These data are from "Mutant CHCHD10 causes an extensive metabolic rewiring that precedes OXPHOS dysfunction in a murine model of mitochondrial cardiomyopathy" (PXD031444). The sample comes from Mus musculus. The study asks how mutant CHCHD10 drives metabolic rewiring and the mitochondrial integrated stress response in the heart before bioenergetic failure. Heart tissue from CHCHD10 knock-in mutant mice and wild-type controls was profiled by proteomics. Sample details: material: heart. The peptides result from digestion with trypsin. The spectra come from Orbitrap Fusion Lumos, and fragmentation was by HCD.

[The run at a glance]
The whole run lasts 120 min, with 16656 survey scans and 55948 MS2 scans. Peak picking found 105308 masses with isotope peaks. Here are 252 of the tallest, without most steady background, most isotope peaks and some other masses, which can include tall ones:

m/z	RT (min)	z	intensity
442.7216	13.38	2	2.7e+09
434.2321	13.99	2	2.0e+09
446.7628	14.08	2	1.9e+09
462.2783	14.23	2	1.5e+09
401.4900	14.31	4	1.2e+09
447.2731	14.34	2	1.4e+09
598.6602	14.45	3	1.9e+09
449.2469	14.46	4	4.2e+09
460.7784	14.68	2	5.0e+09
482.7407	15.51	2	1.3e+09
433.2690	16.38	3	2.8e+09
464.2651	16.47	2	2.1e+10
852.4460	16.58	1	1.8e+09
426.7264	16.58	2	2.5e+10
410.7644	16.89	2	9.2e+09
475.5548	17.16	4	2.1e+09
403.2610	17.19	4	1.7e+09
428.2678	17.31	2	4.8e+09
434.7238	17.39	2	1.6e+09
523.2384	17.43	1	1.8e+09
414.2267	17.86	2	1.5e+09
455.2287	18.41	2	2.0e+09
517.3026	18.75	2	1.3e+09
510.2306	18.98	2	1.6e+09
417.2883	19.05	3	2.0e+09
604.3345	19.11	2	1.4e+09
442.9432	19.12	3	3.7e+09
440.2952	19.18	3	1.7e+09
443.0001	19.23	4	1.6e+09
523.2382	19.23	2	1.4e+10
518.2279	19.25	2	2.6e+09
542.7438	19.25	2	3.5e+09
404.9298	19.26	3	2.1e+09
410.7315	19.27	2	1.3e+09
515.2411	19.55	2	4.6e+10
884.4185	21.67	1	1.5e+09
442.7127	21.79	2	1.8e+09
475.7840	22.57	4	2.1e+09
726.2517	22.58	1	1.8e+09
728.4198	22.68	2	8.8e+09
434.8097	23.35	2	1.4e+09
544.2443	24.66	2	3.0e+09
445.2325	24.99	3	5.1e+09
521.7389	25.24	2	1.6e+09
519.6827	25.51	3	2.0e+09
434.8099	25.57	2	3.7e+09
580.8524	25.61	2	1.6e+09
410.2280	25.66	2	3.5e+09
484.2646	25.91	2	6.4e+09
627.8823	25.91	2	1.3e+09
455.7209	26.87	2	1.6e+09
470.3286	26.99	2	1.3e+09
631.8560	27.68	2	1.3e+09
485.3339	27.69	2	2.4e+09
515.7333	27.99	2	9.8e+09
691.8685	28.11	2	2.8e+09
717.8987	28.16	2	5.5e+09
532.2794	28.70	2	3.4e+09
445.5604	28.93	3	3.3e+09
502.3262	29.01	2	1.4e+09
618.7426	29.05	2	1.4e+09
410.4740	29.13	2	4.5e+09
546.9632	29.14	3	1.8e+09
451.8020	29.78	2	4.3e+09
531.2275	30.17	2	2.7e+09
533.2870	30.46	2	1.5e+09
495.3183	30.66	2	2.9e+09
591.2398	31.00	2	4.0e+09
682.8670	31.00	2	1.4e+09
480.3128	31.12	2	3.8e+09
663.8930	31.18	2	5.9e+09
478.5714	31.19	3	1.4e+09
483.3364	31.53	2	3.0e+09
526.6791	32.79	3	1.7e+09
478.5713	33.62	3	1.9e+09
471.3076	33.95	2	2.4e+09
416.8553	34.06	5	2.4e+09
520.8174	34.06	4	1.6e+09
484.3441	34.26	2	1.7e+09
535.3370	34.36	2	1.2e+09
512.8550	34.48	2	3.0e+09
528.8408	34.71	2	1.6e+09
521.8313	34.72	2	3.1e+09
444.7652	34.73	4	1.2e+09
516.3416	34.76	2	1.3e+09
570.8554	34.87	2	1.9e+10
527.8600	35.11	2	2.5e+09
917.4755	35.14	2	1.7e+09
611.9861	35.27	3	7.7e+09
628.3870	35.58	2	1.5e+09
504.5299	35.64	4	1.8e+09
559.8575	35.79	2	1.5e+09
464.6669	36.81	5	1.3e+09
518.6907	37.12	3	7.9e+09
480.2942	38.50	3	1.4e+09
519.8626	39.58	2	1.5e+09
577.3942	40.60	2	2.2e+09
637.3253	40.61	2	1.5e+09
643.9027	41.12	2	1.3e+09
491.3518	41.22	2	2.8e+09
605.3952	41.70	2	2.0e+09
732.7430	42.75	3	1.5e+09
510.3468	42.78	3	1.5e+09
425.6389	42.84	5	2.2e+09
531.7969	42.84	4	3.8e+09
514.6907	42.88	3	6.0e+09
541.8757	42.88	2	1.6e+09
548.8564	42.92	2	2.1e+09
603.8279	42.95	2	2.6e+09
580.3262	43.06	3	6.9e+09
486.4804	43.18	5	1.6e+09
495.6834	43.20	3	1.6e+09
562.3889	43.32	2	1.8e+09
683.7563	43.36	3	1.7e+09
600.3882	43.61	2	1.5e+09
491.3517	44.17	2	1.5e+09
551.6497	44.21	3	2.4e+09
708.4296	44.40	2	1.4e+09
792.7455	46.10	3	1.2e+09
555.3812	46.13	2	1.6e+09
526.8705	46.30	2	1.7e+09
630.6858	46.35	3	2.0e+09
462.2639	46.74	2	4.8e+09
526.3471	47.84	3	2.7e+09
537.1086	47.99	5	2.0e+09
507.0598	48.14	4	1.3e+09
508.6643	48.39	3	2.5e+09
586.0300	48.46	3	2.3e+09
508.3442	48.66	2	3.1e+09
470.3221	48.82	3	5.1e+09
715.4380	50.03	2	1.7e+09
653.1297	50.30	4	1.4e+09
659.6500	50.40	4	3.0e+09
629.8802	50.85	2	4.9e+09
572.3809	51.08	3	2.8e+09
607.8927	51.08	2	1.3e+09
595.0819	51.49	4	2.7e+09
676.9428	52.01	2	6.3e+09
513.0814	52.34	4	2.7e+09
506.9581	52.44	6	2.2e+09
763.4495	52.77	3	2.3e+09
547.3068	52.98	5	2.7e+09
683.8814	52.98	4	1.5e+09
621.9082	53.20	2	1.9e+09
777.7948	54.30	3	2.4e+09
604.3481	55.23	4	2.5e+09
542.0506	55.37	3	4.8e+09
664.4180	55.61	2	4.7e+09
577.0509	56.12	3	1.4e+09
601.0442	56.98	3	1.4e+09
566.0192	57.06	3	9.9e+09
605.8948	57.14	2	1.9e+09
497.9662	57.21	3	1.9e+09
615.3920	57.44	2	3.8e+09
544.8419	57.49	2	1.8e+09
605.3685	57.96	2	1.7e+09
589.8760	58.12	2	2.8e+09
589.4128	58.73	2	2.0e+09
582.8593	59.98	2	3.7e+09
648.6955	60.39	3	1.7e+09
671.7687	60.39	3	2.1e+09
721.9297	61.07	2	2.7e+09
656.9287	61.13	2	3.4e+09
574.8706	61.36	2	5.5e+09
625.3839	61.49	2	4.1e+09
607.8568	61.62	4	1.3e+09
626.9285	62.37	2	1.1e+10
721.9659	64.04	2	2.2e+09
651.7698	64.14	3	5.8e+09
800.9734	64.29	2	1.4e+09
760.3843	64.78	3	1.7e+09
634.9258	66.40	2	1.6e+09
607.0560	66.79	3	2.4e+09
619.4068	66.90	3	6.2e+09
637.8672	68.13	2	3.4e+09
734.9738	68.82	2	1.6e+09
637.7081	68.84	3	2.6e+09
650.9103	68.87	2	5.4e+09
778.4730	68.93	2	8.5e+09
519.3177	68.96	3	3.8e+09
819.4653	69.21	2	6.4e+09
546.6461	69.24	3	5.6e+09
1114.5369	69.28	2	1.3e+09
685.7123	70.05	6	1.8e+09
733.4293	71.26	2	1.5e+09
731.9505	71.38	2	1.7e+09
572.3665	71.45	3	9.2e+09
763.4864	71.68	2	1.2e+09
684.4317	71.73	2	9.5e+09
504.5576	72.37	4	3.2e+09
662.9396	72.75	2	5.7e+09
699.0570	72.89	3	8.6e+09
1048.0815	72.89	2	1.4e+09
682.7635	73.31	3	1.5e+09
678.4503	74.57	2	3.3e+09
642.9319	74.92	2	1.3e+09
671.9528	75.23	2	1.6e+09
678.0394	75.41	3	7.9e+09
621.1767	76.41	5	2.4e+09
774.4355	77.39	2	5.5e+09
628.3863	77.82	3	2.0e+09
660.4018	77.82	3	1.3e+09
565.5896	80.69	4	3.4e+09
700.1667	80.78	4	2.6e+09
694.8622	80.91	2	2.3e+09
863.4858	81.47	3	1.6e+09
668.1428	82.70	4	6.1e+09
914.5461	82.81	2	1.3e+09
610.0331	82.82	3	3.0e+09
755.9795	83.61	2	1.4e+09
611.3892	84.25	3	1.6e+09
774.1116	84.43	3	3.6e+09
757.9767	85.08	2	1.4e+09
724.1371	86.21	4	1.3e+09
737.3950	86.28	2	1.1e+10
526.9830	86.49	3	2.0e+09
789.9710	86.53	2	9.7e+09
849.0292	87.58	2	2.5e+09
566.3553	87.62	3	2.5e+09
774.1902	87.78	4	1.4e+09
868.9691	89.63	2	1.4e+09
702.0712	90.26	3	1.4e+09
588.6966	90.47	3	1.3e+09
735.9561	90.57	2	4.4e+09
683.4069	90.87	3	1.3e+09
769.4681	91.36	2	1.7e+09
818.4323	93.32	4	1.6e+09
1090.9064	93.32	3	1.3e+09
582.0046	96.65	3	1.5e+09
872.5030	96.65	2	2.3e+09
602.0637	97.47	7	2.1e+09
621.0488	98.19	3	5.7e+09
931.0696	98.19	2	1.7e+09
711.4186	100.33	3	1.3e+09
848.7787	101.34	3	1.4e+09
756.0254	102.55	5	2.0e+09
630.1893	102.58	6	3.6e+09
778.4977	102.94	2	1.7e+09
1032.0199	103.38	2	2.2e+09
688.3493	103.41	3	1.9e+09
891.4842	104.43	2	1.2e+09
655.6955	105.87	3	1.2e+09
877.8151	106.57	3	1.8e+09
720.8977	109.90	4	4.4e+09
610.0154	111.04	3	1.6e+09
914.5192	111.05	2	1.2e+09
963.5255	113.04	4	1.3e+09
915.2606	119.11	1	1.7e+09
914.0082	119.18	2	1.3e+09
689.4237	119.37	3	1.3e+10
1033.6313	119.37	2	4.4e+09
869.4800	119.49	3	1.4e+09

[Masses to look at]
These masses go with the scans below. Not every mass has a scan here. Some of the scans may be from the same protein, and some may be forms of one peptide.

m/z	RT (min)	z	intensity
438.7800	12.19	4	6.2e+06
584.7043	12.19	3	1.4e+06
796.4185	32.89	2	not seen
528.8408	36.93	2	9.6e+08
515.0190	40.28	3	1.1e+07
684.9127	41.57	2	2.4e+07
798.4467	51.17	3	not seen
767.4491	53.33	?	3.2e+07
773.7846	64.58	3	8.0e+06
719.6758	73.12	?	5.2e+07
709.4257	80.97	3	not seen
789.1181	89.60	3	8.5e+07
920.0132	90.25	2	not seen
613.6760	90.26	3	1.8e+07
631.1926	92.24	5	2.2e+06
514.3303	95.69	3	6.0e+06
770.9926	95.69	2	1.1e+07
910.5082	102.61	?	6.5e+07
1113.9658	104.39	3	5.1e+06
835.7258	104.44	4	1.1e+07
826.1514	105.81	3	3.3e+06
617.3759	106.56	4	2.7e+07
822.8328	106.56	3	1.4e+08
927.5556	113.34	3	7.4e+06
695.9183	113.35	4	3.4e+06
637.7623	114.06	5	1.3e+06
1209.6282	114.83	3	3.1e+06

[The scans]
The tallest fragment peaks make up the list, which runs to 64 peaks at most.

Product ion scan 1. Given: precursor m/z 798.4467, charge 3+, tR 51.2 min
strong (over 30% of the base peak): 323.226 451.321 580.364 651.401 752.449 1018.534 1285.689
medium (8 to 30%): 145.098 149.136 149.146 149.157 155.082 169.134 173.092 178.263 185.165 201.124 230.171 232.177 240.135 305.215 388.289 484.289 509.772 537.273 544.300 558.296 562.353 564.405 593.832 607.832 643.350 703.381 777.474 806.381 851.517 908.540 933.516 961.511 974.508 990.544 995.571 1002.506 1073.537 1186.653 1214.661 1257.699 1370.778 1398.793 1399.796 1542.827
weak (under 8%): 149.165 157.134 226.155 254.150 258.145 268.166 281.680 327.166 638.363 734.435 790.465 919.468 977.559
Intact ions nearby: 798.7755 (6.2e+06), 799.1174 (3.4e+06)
Peak identities: nothing assigned
Putative IDs: no peptide assigned

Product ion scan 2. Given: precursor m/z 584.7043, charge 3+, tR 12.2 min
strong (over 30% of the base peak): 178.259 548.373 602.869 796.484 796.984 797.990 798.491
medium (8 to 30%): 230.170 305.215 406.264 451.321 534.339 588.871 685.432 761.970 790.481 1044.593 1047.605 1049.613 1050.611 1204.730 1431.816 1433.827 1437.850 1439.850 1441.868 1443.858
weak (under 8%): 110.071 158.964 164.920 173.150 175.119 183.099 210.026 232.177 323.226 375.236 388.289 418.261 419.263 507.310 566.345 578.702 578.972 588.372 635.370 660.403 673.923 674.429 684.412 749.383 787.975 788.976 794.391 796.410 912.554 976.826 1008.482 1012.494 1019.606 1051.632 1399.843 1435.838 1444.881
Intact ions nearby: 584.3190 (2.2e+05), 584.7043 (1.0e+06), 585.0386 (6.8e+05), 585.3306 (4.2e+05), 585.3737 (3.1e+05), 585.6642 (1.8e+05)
Peak identities: 110.071 = immonium H; 305.215 = intact tag; 406.264 = b(1); 451.321 = y(1); 507.310 = b(2); 534.339 = b(4)^2; 548.373 = y(2); 578.702 = parent-H2O^3; 602.869 = b(5)^2; 635.370 = b(3); 673.923 = y(6)^2; 674.429 = y(6)^2 isotope; 685.432 = y(3); 1204.730 = b(5)
Putative IDs:
* [TMTpro]-TTQK[TMTpro]HPK[TMTpro], probability 99%
Protein: Hydroxysteroid dehydrogenase-like protein 2 (Hsdl2, Q2TPA8)

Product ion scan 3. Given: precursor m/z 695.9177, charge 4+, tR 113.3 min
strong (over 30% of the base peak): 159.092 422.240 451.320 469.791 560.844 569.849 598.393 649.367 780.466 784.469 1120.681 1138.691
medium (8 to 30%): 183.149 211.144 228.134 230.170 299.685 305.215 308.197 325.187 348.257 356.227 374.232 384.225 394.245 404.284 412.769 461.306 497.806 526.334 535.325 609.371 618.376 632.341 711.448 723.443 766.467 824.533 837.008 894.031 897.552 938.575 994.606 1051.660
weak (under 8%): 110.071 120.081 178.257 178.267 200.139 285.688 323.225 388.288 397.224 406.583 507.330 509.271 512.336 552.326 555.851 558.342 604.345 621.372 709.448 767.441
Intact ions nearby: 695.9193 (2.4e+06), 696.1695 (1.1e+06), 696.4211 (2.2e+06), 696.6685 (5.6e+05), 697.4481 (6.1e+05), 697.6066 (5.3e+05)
Peak identities: 110.071 = immonium H; 120.081 = immonium F; 159.092 = immonium W; 183.149 = internal-PL-CO; 200.139 = internal-LN-CO; 211.144 = internal-PL; 228.134 = internal-LN; 299.685 = b(3)^2; 305.215 = intact tag; 308.197 = internal-PPL; 325.187 = internal-PLN; 356.227 = b(4)^2; 384.225 = y(3)-NH3^2; 397.224 = internal-PLW; 404.284 = b(1); 412.769 = b(5)^2; 422.240 = internal-PPLN; 451.320 = y(1); 461.306 = b(2); 469.791 = b(6)^2; 497.806 = y(5)^2; 526.334 = b(7)^2; 535.325 = internal-PPLNL; 560.844 = b(8)-H2O^2; 569.849 = b(8)^2; 598.393 = y(2); 609.371 = b(9)-H2O^2; 618.376 = b(9)^2; 649.367 = internal-PPLNLN; 711.448 = b(4); 723.443 = b(11)^2; 767.441 = y(3)-NH3; 780.466 = b(12)^2; 784.469 = y(3); 824.533 = b(5); 837.008 = b(13)^2; 894.031 = b(14)^2; 897.552 = y(4); 938.575 = b(6); 994.606 = y(5); 1051.660 = b(7); 1120.681 = b(8)-H2O; 1138.691 = b(8)
Putative IDs:
* [TMTpro]-VGHILNLSPPLNLNPLWFK[TMTpro], probability 99%
Protein: Hydroxysteroid dehydrogenase-like protein 2 (Hsdl2, Q2TPA8)

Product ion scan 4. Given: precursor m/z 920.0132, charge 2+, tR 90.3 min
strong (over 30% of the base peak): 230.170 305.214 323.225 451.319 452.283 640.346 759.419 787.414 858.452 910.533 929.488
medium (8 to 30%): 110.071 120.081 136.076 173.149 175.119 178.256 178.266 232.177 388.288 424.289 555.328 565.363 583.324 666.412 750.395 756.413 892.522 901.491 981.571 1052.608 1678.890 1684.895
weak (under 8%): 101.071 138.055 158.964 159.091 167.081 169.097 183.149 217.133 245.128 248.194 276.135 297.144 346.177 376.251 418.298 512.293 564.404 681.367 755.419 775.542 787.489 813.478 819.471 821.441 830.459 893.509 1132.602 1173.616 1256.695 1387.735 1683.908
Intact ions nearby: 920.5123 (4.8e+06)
Peak identities: 120.081 = immonium F; 169.097 = internal-AP; 217.133 = internal-PF-CO; 245.128 = internal-PF; 276.135 = internal-GFA; 305.214 = intact tag; 346.177 = internal-PFT; 424.289 = a(1); 451.319 = y(1); 452.283 = b(1); 555.328 = a(2); 565.363 = y(2); 583.324 = b(2); 640.346 = b(3); 666.412 = y(3); 759.419 = a(4); 787.414 = b(4); 813.478 = y(4); 830.459 = a(5); 858.452 = b(5); 892.522 = y(5)-H2O; 893.509 = y(5)-NH3; 901.491 = a(6); 910.533 = y(5); 929.488 = b(6); 981.571 = y(6); 1052.608 = y(7); 1173.616 = b(8); 1256.695 = y(9); 1387.735 = y(10)
Putative IDs:
* [TMTpro]-FMGFAAPFTNK[TMTpro], probability 99%
Protein: Coenzyme Q-binding protein COQ10 homolog B, mitochondrial (Coq10a, E9Q3H6)

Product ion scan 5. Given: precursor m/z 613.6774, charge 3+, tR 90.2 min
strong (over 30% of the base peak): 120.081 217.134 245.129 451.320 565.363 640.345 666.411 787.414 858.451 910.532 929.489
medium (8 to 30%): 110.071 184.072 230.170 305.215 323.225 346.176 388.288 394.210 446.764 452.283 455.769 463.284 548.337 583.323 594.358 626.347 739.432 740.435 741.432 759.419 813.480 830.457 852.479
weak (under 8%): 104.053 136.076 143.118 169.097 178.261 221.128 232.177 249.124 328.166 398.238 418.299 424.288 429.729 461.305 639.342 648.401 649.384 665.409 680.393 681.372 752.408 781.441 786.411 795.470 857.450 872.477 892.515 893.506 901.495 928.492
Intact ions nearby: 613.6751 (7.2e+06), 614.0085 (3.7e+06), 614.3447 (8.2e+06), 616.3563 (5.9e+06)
Same neutral mass as scan 4, at another charge and at about the same time. Recurring here: that scan's b(4), b(5), b(6), y(1), y(2), y(3), y(4) and y(5).
Peak identities: 104.053 = immonium M; 120.081 = immonium F; 169.097 = internal-AP; 217.134 = internal-PF-CO; 221.128 = internal-FT-CO; 245.129 = internal-PF; 249.124 = internal-FT; 305.215 = intact tag; 328.166 = internal-PFT-H2O; 346.176 = internal-PFT; 398.238 = y(4)-H2O^2; 424.288 = a(1); 446.764 = y(5)-H2O^2; 451.320 = y(1); 452.283 = b(1); 455.769 = y(5)^2; 548.337 = y(2)-NH3; 565.363 = y(2); 583.323 = b(2); 640.345 = b(3); 648.401 = y(3)-H2O; 649.384 = y(3)-NH3; 666.411 = y(3); 759.419 = a(4); 787.414 = b(4); 795.470 = y(4)-H2O; 813.480 = y(4); 830.457 = a(5); 858.451 = b(5); 892.515 = y(5)-H2O; 893.506 = y(5)-NH3; 901.495 = a(6); 910.532 = y(5); 929.489 = b(6)
Putative IDs:
* [TMTpro]-FMGFAAPFTNK[TMTpro], probability 99%
Protein: Coenzyme Q-binding protein COQ10 homolog B, mitochondrial (Coq10a, E9Q3H6)

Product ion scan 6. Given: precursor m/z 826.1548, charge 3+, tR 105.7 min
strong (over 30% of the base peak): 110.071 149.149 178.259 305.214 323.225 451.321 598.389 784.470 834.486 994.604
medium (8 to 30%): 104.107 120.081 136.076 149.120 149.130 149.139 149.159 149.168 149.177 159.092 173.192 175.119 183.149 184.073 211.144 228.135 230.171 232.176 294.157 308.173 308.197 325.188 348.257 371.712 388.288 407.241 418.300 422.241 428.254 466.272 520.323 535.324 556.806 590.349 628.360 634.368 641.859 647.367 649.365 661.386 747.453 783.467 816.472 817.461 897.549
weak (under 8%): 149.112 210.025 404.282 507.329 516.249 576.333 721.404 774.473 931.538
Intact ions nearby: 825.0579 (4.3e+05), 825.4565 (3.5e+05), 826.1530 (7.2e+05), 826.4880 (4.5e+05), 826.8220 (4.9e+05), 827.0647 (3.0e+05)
Compared with scan 3, the neutral mass is about 304.20 Da lighter. Recurring here: scan 3's y(1), y(2), y(3), y(4) and y(5). Moved by the same mass: that scan's b(4) to 407.241, b(5) to 520.323, b(6) to 634.368, b(7) to 747.453, b(8) to 834.486.
Peak identities: 110.071 = immonium H; 120.081 = immonium F; 159.092 = immonium W; 183.149 = internal-PL-CO; 211.144 = internal-PL; 228.135 = internal-LN; 294.157 = b(3); 305.214 = intact tag; 308.173 = internal-GHI; 308.197 = internal-PPL; 325.188 = internal-PLN; 407.241 = b(4); 422.241 = internal-PPLN; 428.254 = internal-LNLS; 451.321 = y(1); 466.272 = b(9)^2; 520.323 = b(5); 535.324 = internal-PPLNL; 598.389 = y(2); 628.360 = b(12)^2; 634.368 = b(6); 649.365 = internal-PPLNLN; 747.453 = b(7); 784.470 = y(3); 816.472 = b(8)-H2O; 817.461 = b(8)-NH3; 834.486 = b(8); 897.549 = y(4); 931.538 = b(9); 994.604 = y(5)
Putative IDs:
* VGHILNLSPPLNLNPLWFK[TMTpro], probability 99%
Protein: Hydroxysteroid dehydrogenase-like protein 2 (Hsdl2, Q2TPA8)

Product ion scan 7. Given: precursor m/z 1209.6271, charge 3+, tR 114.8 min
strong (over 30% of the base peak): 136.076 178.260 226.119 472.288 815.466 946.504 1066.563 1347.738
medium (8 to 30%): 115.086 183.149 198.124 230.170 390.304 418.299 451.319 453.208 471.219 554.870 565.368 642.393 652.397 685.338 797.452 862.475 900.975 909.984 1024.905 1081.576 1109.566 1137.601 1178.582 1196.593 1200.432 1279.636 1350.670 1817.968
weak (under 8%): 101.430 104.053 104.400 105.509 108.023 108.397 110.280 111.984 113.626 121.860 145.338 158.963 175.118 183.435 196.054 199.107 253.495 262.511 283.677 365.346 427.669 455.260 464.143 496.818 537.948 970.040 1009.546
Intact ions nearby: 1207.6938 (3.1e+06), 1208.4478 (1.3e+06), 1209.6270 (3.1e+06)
Peak identities: 104.053 = immonium M; 136.076 = immonium Y; 175.118 = y(1); 198.124 = internal-PQ-CO; 199.107 = internal-PT; 226.119 = internal-PQ; 390.304 = a(1); 418.299 = b(1); 455.260 = y(4)-NH3; 472.288 = y(4); 565.368 = b(2); 642.393 = y(6); 652.397 = b(3); 797.452 = b(4)-H2O; 815.466 = b(4); 862.475 = y(8); 946.504 = b(5); 1009.546 = y(9); 1066.563 = y(10); 1081.576 = a(6); 1109.566 = b(6); 1137.601 = y(11); 1178.582 = b(7)-H2O; 1196.593 = b(7); 1279.636 = b(8)-H2O; 1347.738 = y(13); 1350.670 = b(9)-H2O
Putative IDs:
* [TMTpro]-LFSYMYSTAPTPQP[Oxidation]GTGGTPLAGFGYGLPISR as its M+2 isotope, probability 55%
* [TMTpro]-LFSYMYSTAP[Oxidation]TPQPGTGGTPLAGFGYGLPISR as its M+2 isotope, probability 15%
* [TMTpro]-LFSYMYSTAPTP[Oxidation]QPGTGGTPLAGFGYGLPISR as its M+2 isotope, probability 15%
The fragments leave the site open.
Protein: [Pyruvate dehydrogenase (acetyl-transferring)] kinase isozyme 2, mitochondrial (Pdk2, Q9JK42)

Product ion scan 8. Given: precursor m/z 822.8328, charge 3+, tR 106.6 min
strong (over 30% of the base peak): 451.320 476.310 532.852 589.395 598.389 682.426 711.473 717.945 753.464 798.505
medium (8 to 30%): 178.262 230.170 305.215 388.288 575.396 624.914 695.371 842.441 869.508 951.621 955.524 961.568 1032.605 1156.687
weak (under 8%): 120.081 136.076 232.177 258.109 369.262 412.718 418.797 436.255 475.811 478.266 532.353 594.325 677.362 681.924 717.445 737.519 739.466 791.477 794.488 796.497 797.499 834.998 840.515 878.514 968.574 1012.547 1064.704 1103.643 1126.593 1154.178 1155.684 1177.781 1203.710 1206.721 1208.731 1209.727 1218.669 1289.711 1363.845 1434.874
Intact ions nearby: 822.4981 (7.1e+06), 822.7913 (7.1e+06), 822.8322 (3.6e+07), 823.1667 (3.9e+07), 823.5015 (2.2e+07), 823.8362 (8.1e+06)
Peak identities: 120.081 = immonium F; 136.076 = immonium Y; 258.109 = internal-ADA; 305.215 = intact tag; 369.262 = b(1)^2; 418.797 = b(2)^2; 451.320 = y(1); 476.310 = b(3)^2; 532.852 = b(4)^2; 589.395 = b(5)^2; 598.389 = y(2); 624.914 = b(6)^2; 682.426 = b(7)^2; 711.473 = y(3); 717.945 = b(8)^2; 737.519 = b(1); 753.464 = b(9)^2; 798.505 = y(4); 834.998 = b(10)^2; 869.508 = b(11)-H2O^2; 878.514 = b(11)^2; 951.621 = b(3); 961.568 = y(5); 1032.605 = y(6); 1064.704 = b(4); 1103.643 = y(7); 1177.781 = b(5); 1218.669 = y(8); 1289.711 = y(9); 1363.845 = b(7); 1434.874 = b(8)
Putative IDs:
* [TMTpro]-K[TMTpro]VDIIADAAYSIFK[TMTpro], probability 99%
Protein: Hydroxysteroid dehydrogenase-like protein 2 (Hsdl2, Q2TPA8)

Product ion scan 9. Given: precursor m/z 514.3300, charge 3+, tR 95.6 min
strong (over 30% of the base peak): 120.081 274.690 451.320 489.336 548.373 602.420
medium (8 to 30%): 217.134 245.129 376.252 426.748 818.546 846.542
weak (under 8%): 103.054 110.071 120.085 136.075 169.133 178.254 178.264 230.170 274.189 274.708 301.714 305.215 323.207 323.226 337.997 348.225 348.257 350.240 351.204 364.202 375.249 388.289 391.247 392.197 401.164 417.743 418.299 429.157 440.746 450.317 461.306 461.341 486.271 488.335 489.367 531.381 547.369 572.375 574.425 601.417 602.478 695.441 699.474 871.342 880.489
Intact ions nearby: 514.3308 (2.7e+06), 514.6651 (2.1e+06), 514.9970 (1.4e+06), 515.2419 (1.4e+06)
Peak identities: 120.081 = immonium F; 217.134 = internal-PF-CO; 245.129 = internal-PF; 274.690 = y(2)^2; 305.215 = intact tag; 348.225 = y(3)^2; 348.257 = a(1); 376.252 = b(1); 392.197 = internal-PFF; 451.320 = y(1); 461.341 = a(2); 489.336 = b(2); 548.373 = y(2); 574.425 = a(3); 602.420 = b(3); 695.441 = y(3); 699.474 = b(4); 818.546 = a(5); 846.542 = b(5)
Putative IDs:
* [TMTpro]-AILPFFPK[TMTpro], probability 99%
Protein: Angiotensin-converting enzyme (Ace, P09470)

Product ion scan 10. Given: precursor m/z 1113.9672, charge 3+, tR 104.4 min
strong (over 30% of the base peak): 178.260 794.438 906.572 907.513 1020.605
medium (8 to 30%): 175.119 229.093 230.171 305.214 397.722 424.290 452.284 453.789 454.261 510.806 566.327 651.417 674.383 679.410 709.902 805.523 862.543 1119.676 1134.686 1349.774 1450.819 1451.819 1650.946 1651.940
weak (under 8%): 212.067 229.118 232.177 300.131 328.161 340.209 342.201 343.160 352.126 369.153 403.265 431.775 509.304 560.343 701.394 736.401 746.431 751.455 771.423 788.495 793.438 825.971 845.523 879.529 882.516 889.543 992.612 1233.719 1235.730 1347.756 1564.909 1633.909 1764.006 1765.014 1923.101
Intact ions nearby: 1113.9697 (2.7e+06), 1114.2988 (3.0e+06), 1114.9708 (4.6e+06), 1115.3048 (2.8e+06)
Peak identities: 175.119 = y(1); 229.093 = internal-NN; 229.118 = internal-ID; 300.131 = internal-NNA; 305.214 = intact tag; 328.161 = internal-VNN; 342.201 = internal-IDI; 343.160 = internal-GGID; 403.265 = y(4)^2; 424.290 = a(1); 452.284 = b(1); 453.789 = y(5)^2; 509.304 = b(2); 566.327 = b(3); 651.417 = a(4); 679.410 = b(4); 788.495 = y(4)-NH3; 794.438 = b(5); 805.523 = y(4); 825.971 = y(12)^2; 882.516 = y(13)^2; 889.543 = y(5)-NH3; 906.572 = y(5); 992.612 = a(7); 1020.605 = b(7); 1119.676 = b(8); 1134.686 = y(7); 1233.719 = b(9); 1235.730 = y(8); 1347.756 = b(10); 1349.774 = y(9); 1450.819 = y(10); 1451.819 = y(10) isotope; 1633.909 = y(12)-NH3; 1650.946 = y(12); 1651.940 = y(12) isotope
Putative IDs:
* [TMTpro]-FGGIDILVNNASAISLTNTLDTPTK[TMTpro]R, probability 99%
Protein: Hydroxysteroid dehydrogenase-like protein 2 (Hsdl2, Q2TPA8)

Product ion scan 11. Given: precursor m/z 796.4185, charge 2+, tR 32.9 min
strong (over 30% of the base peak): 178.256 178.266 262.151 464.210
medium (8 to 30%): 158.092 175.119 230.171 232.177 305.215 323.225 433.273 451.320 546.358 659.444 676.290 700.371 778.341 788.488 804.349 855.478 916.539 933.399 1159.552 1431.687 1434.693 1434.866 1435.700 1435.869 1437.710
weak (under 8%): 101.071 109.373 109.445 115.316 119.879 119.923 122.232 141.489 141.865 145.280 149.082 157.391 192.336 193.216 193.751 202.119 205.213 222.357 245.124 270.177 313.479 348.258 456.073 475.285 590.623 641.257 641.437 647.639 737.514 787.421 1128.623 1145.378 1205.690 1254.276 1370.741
Peak identities: 101.071 = immonium Q; 158.092 = y(1)-NH3; 175.119 = y(1); 245.124 = y(2)-NH3; 262.151 = y(2); 305.215 = intact tag; 433.273 = b(1); 464.210 = y(4); 546.358 = b(2); 641.437 = b(3)-H2O; 659.444 = b(3); 676.290 = y(6); 788.488 = b(4); 804.349 = y(7); 916.539 = b(5); 933.399 = y(8); 1128.623 = b(7); 1159.552 = y(10)
Putative IDs:
* [TMTpro]-QLLEQPDSDSR, probability 99%
Protein: Utrophin (Utrn, E9Q6R7)

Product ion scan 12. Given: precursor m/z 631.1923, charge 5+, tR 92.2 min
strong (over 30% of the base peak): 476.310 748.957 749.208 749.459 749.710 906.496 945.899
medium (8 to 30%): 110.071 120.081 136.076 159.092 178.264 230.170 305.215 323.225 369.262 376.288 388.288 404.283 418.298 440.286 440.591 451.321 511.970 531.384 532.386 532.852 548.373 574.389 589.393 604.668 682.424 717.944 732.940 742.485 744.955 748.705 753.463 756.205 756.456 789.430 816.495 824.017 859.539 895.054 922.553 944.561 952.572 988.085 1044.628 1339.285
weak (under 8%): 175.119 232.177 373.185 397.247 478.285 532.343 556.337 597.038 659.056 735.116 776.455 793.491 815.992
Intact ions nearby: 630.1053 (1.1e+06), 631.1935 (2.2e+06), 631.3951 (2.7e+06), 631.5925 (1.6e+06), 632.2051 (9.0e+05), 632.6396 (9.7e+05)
Compared with scan 8, the neutral mass is about 685.45 Da heavier. Shared peaks include that scan's b(1)^2, b(3)^2, b(4)^2, b(5)^2, b(7)^2, b(8)^2, b(9)^2 and y(1).
Peak identities: 120.081 = immonium F; 136.076 = immonium Y; 305.215 = intact tag; 369.262 = b(1)^2; 451.321 = y(1); 476.310 = b(3)^2; 532.852 = b(4)^2; 548.373 = y(2); 589.393 = b(5)^2; 597.038 = y(10)^3; 659.056 = y(12)^3; 682.424 = b(7)^2; 717.944 = b(8)^2; 742.485 = y(7)^2; 744.955 = b(9)-NH3^2; 753.463 = b(9)^2; 824.017 = y(8)^2; 859.539 = y(9)^2; 895.054 = y(10)^2; 952.572 = y(11)^2; 988.085 = y(12)^2; 1044.628 = y(13)^2
Putative IDs:
* [TMTpro]-K[TMTpro]VDIIADAAYSIFK[TMTpro]RPK[TMTpro], probability 99%
Protein: Hydroxysteroid dehydrogenase-like protein 2 (Hsdl2, Q2TPA8)

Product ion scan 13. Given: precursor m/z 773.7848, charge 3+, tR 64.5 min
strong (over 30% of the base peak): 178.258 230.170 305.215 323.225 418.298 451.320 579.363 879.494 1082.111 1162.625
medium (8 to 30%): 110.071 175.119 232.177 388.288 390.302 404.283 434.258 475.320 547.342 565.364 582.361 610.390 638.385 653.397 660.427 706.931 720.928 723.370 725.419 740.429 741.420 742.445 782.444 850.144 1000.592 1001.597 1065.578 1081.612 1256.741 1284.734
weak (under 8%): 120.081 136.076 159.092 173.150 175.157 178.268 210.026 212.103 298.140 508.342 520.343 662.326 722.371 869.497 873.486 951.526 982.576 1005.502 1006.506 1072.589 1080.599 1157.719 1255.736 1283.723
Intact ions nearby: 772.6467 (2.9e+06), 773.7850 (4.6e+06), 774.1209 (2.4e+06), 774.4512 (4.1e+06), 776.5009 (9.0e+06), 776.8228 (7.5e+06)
Peak identities: 136.076 = immonium Y; 159.092 = immonium W; 298.140 = internal-PEA; 305.215 = intact tag; 390.302 = a(1); 418.298 = b(1); 451.320 = y(1); 475.320 = b(2); 520.343 = internal-SK[TMTpro]; 579.363 = b(5)^2; 582.361 = y(2); 610.390 = a(3); 638.385 = b(3); 653.397 = y(3); 720.928 = b(7)^2; 725.419 = b(4); 740.429 = internal-GYSK[TMTpro]; 782.444 = y(4); 869.497 = b(10)^2; 879.494 = y(5); 951.526 = y(11)^2; 1065.578 = y(6); 1157.719 = b(5); 1162.625 = y(7)
Putative IDs:
* [TMTpro]-LGYSK[TMTpro]PWPEAMK[TMTpro], probability 99%
Protein: Angiotensin-converting enzyme (Ace, P09470)

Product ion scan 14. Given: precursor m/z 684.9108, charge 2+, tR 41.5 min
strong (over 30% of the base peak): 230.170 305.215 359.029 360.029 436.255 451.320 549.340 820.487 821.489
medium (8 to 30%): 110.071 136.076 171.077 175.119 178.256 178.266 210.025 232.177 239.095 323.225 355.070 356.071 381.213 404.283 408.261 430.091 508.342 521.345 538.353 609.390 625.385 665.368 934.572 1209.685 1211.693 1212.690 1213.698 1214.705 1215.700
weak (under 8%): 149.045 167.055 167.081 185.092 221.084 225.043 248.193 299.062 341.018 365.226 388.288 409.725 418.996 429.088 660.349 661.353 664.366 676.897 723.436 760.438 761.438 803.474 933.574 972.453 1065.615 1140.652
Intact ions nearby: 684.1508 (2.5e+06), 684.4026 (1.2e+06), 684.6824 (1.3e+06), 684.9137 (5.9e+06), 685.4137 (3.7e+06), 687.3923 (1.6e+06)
Peak identities: 305.215 = intact tag; 408.261 = a(1); 436.255 = b(1); 451.320 = y(1); 508.342 = y(2); 521.345 = a(2); 549.340 = b(2); 609.390 = y(3); 723.436 = y(4); 760.438 = b(4); 820.487 = y(5); 933.574 = y(6)
Putative IDs:
* [TMTpro]-MLPNTGK[TMTpro], probability 99%
Protein: Hydroxysteroid dehydrogenase-like protein 2 (Hsdl2, Q2TPA8)

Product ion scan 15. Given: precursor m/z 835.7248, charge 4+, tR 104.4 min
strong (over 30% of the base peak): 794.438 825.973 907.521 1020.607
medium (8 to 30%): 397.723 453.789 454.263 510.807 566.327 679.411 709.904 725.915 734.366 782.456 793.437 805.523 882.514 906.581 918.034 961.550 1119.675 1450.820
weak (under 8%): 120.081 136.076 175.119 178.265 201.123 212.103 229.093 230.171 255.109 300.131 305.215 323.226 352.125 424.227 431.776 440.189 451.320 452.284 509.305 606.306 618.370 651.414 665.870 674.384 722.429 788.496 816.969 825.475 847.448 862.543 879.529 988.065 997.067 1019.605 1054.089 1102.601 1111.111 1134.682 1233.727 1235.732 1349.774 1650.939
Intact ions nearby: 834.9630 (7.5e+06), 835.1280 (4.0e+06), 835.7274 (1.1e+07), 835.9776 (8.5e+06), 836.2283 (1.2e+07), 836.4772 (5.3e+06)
The same neutral mass as scan 10, at another charge and at about the same time. The peaks in common include that scan's y(5)^2, y(7), y(8), y(9), y(10), y(12), y(12)^2 and y(13)^2.
Peak identities: 120.081 = immonium F; 175.119 = y(1); 201.123 = internal-IS; 229.093 = internal-NN; 300.131 = internal-NNA; 305.215 = intact tag; 452.284 = b(1); 453.789 = y(5)^2; 509.305 = b(2); 566.327 = b(3); 618.370 = y(8)^2; 651.414 = a(4); 679.411 = b(4); 725.915 = y(10)^2; 782.456 = y(11)^2; 788.496 = y(4)-NH3; 794.438 = b(5); 805.523 = y(4); 816.969 = y(12)-H2O^2; 825.973 = y(12)^2; 879.529 = a(6); 882.514 = y(13)^2; 907.521 = b(6); 918.034 = y(14)^2; 961.550 = y(15)^2; 988.065 = y(16)-H2O^2; 997.067 = y(16)^2; 1020.607 = b(7); 1054.089 = y(17)^2; 1102.601 = y(18)-NH3^2; 1111.111 = y(18)^2; 1119.675 = b(8); 1134.682 = y(7); 1233.727 = b(9); 1235.732 = y(8); 1349.774 = y(9); 1450.820 = y(10); 1650.939 = y(12)
Putative IDs:
* [TMTpro]-FGGIDILVNNASAISLTNTLDTPTK[TMTpro]R, probability 99%
Protein: Hydroxysteroid dehydrogenase-like protein 2 (Hsdl2, Q2TPA8)

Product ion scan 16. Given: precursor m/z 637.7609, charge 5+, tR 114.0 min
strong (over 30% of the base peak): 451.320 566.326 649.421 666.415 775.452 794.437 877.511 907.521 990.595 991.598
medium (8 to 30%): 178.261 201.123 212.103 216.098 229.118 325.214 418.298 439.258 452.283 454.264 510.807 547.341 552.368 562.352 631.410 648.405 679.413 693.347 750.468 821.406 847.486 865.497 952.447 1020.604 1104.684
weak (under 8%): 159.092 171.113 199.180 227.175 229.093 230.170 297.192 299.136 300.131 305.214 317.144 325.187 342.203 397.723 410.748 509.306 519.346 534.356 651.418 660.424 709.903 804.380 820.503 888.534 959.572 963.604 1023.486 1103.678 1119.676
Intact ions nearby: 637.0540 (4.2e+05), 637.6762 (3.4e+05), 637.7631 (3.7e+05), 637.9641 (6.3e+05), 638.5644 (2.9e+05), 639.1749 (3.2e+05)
Peak identities: 171.113 = internal-GI; 199.180 = internal-IL-CO; 201.123 = internal-IS; 216.098 = internal-TN; 227.175 = internal-IL; 229.093 = internal-NN; 229.118 = internal-ID; 299.136 = internal-TNT-H2O; 300.131 = internal-NNA; 305.214 = intact tag; 317.144 = internal-TNT; 325.214 = y(3)^2; 342.203 = internal-IDI; 451.320 = y(1); 452.283 = b(1); 509.306 = b(2); 534.356 = y(2)-H2O; 552.368 = y(2); 566.326 = b(3); 631.410 = y(3)-H2O; 649.421 = y(3); 651.418 = a(4); 679.413 = b(4); 750.468 = y(4); 794.437 = b(5); 847.486 = y(5)-H2O; 865.497 = y(5); 907.521 = b(6); 1020.604 = b(7); 1119.676 = b(8)
Putative IDs:
* [TMTpro]-FGGIDILVNNASAISLTNTLDTPTK[TMTpro] as its M+1 isotope, probability 70%
* [TMTpro]-FGGIDILVNNASAISLTN[Deamidated]TLDTPTK[TMTpro], probability 25%
The extra dalton could be deamidation or an isotope peak.
Protein: Hydroxysteroid dehydrogenase-like protein 2 (Hsdl2, Q2TPA8)

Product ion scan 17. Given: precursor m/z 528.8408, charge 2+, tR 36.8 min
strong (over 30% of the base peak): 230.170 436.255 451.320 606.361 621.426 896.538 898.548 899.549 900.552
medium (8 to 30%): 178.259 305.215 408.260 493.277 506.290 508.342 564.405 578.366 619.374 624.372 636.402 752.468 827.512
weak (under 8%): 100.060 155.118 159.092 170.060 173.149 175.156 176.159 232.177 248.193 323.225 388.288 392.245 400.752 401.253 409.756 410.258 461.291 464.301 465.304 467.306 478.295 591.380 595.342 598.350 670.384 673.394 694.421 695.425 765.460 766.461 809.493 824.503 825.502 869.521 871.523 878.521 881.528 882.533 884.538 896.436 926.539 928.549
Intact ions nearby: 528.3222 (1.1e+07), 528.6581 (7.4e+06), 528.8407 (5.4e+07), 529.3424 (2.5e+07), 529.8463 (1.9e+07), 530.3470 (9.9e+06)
Peak identities: 305.215 = intact tag; 408.260 = a(4); 436.255 = b(4); 451.320 = y(1); 493.277 = b(5); 564.405 = y(2); 578.366 = a(6); 606.361 = b(6); 621.426 = y(3)
Putative IDs:
* QPLPGLK[TMTpro], probability 70%
Protein: Utrophin (Utrn, E9Q6R7), if the peptide is right

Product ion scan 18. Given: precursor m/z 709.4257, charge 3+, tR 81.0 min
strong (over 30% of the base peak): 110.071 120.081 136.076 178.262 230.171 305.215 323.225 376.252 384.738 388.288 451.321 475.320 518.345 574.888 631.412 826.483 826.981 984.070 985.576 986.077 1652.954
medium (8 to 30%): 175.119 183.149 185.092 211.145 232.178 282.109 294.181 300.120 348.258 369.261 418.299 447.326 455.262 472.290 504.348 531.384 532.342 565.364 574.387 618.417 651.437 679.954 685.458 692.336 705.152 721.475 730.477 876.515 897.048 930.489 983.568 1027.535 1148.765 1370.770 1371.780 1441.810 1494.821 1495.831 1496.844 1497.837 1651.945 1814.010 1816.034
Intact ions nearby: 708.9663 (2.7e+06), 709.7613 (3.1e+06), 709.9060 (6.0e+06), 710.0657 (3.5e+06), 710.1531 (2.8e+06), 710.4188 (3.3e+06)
Peak identities: 120.081 = immonium F; 136.076 = immonium Y; 175.119 = y(1); 305.215 = intact tag; 348.258 = a(1); 376.252 = b(1); 447.326 = a(2); 475.320 = b(2); 685.458 = b(4); 826.483 = y(11)^2; 826.981 = y(11)^2 isotope; 1370.770 = y(8); 1371.780 = y(8) isotope; 1441.810 = y(9); 1651.945 = y(11); 1652.954 = y(11) isotope
Putative IDs:
* [TMTpro]-AVPLALPYQDFK[TMTpro]R, probability 90%
Protein: Tau-tubulin kinase 1 (Ttbk1, Q6PCN3)

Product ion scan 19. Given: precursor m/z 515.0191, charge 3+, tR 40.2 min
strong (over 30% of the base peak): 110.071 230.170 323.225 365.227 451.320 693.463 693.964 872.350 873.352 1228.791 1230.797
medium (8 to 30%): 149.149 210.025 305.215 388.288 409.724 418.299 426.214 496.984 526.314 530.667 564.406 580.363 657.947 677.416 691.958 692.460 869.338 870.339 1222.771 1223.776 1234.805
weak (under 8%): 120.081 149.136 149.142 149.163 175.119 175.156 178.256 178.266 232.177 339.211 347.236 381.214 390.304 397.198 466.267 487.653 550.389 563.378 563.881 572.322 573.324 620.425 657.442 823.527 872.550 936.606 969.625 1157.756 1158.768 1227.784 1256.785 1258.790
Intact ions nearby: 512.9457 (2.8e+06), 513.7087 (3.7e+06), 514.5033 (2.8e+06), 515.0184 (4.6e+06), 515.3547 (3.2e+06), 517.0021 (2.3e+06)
Peak identities: nothing assigned
Putative IDs: no reliable match

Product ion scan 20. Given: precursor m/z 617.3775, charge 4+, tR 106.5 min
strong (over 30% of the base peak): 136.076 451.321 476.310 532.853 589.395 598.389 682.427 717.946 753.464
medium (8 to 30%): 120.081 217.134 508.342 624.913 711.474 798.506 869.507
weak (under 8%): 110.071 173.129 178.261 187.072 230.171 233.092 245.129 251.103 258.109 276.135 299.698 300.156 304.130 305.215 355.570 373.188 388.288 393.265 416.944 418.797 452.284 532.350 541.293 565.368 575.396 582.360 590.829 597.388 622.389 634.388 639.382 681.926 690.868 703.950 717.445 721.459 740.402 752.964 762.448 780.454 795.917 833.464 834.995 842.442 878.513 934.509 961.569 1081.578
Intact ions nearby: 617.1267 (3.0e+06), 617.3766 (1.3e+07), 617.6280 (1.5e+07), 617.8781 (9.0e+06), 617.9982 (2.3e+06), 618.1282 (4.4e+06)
Same neutral mass as scan 8, at another charge and at about the same time. Shared peaks include that scan's b(9)^2, b(10)^2, b(11)^2, y(1), y(2), y(3), y(4) and y(5).
Peak identities: 120.081 = immonium F; 136.076 = immonium Y; 187.072 = internal-AD; 233.092 = internal-YS-H2O; 251.103 = internal-YS; 258.109 = internal-ADA; 299.698 = y(2)^2; 300.156 = internal-IAD; 305.215 = intact tag; 418.797 = b(2)^2; 451.321 = y(1); 476.310 = b(3)^2; 532.853 = b(4)^2; 589.395 = b(5)^2; 598.389 = y(2); 624.913 = b(6)^2; 682.427 = b(7)^2; 711.474 = y(3); 717.946 = b(8)^2; 753.464 = b(9)^2; 798.506 = y(4); 834.995 = b(10)^2; 869.507 = b(11)-H2O^2; 878.513 = b(11)^2; 961.569 = y(5)
Putative IDs:
* [TMTpro]-K[TMTpro]VDIIADAAYSIFK[TMTpro], probability 99%
Protein: Hydroxysteroid dehydrogenase-like protein 2 (Hsdl2, Q2TPA8)

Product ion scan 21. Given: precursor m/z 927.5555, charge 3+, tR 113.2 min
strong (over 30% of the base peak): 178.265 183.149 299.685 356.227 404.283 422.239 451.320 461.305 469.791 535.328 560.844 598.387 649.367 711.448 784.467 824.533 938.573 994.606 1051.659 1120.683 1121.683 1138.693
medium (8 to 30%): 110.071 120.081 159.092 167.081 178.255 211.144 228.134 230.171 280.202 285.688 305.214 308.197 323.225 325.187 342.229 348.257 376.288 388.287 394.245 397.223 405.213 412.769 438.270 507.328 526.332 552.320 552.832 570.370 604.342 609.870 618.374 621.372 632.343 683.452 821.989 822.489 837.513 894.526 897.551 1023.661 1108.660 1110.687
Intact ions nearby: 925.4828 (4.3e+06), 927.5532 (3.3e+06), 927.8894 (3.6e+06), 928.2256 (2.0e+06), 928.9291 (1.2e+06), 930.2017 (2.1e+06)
The same neutral mass as scan 3, at another charge and at about the same time. Recurring here: scan 3's b(7)^2, b(8), b(9)^2, y(1), y(2), y(3), y(4) and y(5).
Peak identities: 110.071 = immonium H; 120.081 = immonium F; 159.092 = immonium W; 183.149 = internal-PL-CO; 211.144 = internal-PL; 228.134 = internal-LN; 299.685 = b(3)^2; 305.214 = intact tag; 308.197 = internal-PPL; 325.187 = internal-PLN; 356.227 = b(4)^2; 376.288 = a(1); 397.223 = internal-PLW; 404.283 = b(1); 412.769 = b(5)^2; 422.239 = internal-PPLN; 438.270 = internal-PLNL; 451.320 = y(1); 461.305 = b(2); 469.791 = b(6)^2; 526.332 = b(7)^2; 535.328 = internal-PPLNL; 560.844 = b(8)-H2O^2; 570.370 = a(3); 598.387 = y(2); 618.374 = b(9)^2; 649.367 = internal-PPLNLN; 683.452 = a(4); 711.448 = b(4); 784.467 = y(3); 821.989 = y(11)^2; 824.533 = b(5); 897.551 = y(4); 938.573 = b(6); 994.606 = y(5); 1023.661 = a(7); 1051.659 = b(7); 1120.683 = b(8)-H2O; 1121.683 = b(8)-H2O isotope; 1138.693 = b(8)
Putative IDs:
* [TMTpro]-VGHILNLSPPLNLNPLWFK[TMTpro], probability 99%
Protein: Hydroxysteroid dehydrogenase-like protein 2 (Hsdl2, Q2TPA8)

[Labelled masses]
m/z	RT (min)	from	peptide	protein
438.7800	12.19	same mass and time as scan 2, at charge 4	[TMTpro]-TTQK[TMTpro]HPK[TMTpro]	Hsdl2
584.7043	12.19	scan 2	[TMTpro]-TTQK[TMTpro]HPK[TMTpro]	Hsdl2
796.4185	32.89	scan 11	[TMTpro]-QLLEQPDSDSR	Utrn
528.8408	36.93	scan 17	QPLPGLK[TMTpro] (uncertain)	Utrn, if the peptide is right
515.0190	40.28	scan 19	unassigned	-
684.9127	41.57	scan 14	[TMTpro]-MLPNTGK[TMTpro]	Hsdl2
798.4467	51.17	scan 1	unassigned	-
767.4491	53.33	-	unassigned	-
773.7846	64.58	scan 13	[TMTpro]-LGYSK[TMTpro]PWPEAMK[TMTpro]	Ace
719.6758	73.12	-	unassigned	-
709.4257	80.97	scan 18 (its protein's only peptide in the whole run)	[TMTpro]-AVPLALPYQDFK[TMTpro]R	Ttbk1 (rests on one peptide)
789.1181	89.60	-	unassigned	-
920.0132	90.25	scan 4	[TMTpro]-FMGFAAPFTNK[TMTpro]	Coq10a
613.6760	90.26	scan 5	[TMTpro]-FMGFAAPFTNK[TMTpro]	Coq10a
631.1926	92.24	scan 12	[TMTpro]-K[TMTpro]VDIIADAAYSIFK[TMTpro]RPK[TMTpro]	Hsdl2
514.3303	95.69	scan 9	[TMTpro]-AILPFFPK[TMTpro]	Ace
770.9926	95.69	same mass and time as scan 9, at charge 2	[TMTpro]-AILPFFPK[TMTpro]	Ace
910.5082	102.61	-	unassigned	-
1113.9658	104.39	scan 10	[TMTpro]-FGGIDILVNNASAISLTNTLDTPTK[TMTpro]R	Hsdl2
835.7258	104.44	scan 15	[TMTpro]-FGGIDILVNNASAISLTNTLDTPTK[TMTpro]R	Hsdl2
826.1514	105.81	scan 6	VGHILNLSPPLNLNPLWFK[TMTpro]	Hsdl2
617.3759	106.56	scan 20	[TMTpro]-K[TMTpro]VDIIADAAYSIFK[TMTpro]	Hsdl2
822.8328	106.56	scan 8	[TMTpro]-K[TMTpro]VDIIADAAYSIFK[TMTpro]	Hsdl2
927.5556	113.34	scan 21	[TMTpro]-VGHILNLSPPLNLNPLWFK[TMTpro]	Hsdl2
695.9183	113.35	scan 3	[TMTpro]-VGHILNLSPPLNLNPLWFK[TMTpro]	Hsdl2
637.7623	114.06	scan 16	[TMTpro]-FGGIDILVNNASAISLTNTLDTPTK[TMTpro] as its M+1 isotope (uncertain)	Hsdl2
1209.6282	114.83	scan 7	[TMTpro]-LFSYMYSTAPTPQP[Oxidation]GTGGTPLAGFGYGLPISR as its M+2 isotope (site uncertain)	Pdk2

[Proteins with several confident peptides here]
- Scans 2, 3, 6, 8, 10, 12, 14, 15, 16, 20 and 21: 7 peptides of Hydroxysteroid dehydrogenase-like protein 2 (Hsdl2, Q2TPA8). These scans cover residues 1-7, 43-49, 92-117, 145-163 and 220-236 of its 490 residues.
- Scans 9 and 13: 2 peptides of Angiotensin-converting enzyme (Ace, P09470). These scans cover residues 802-809 and 1178-1189 of its 1312 residues.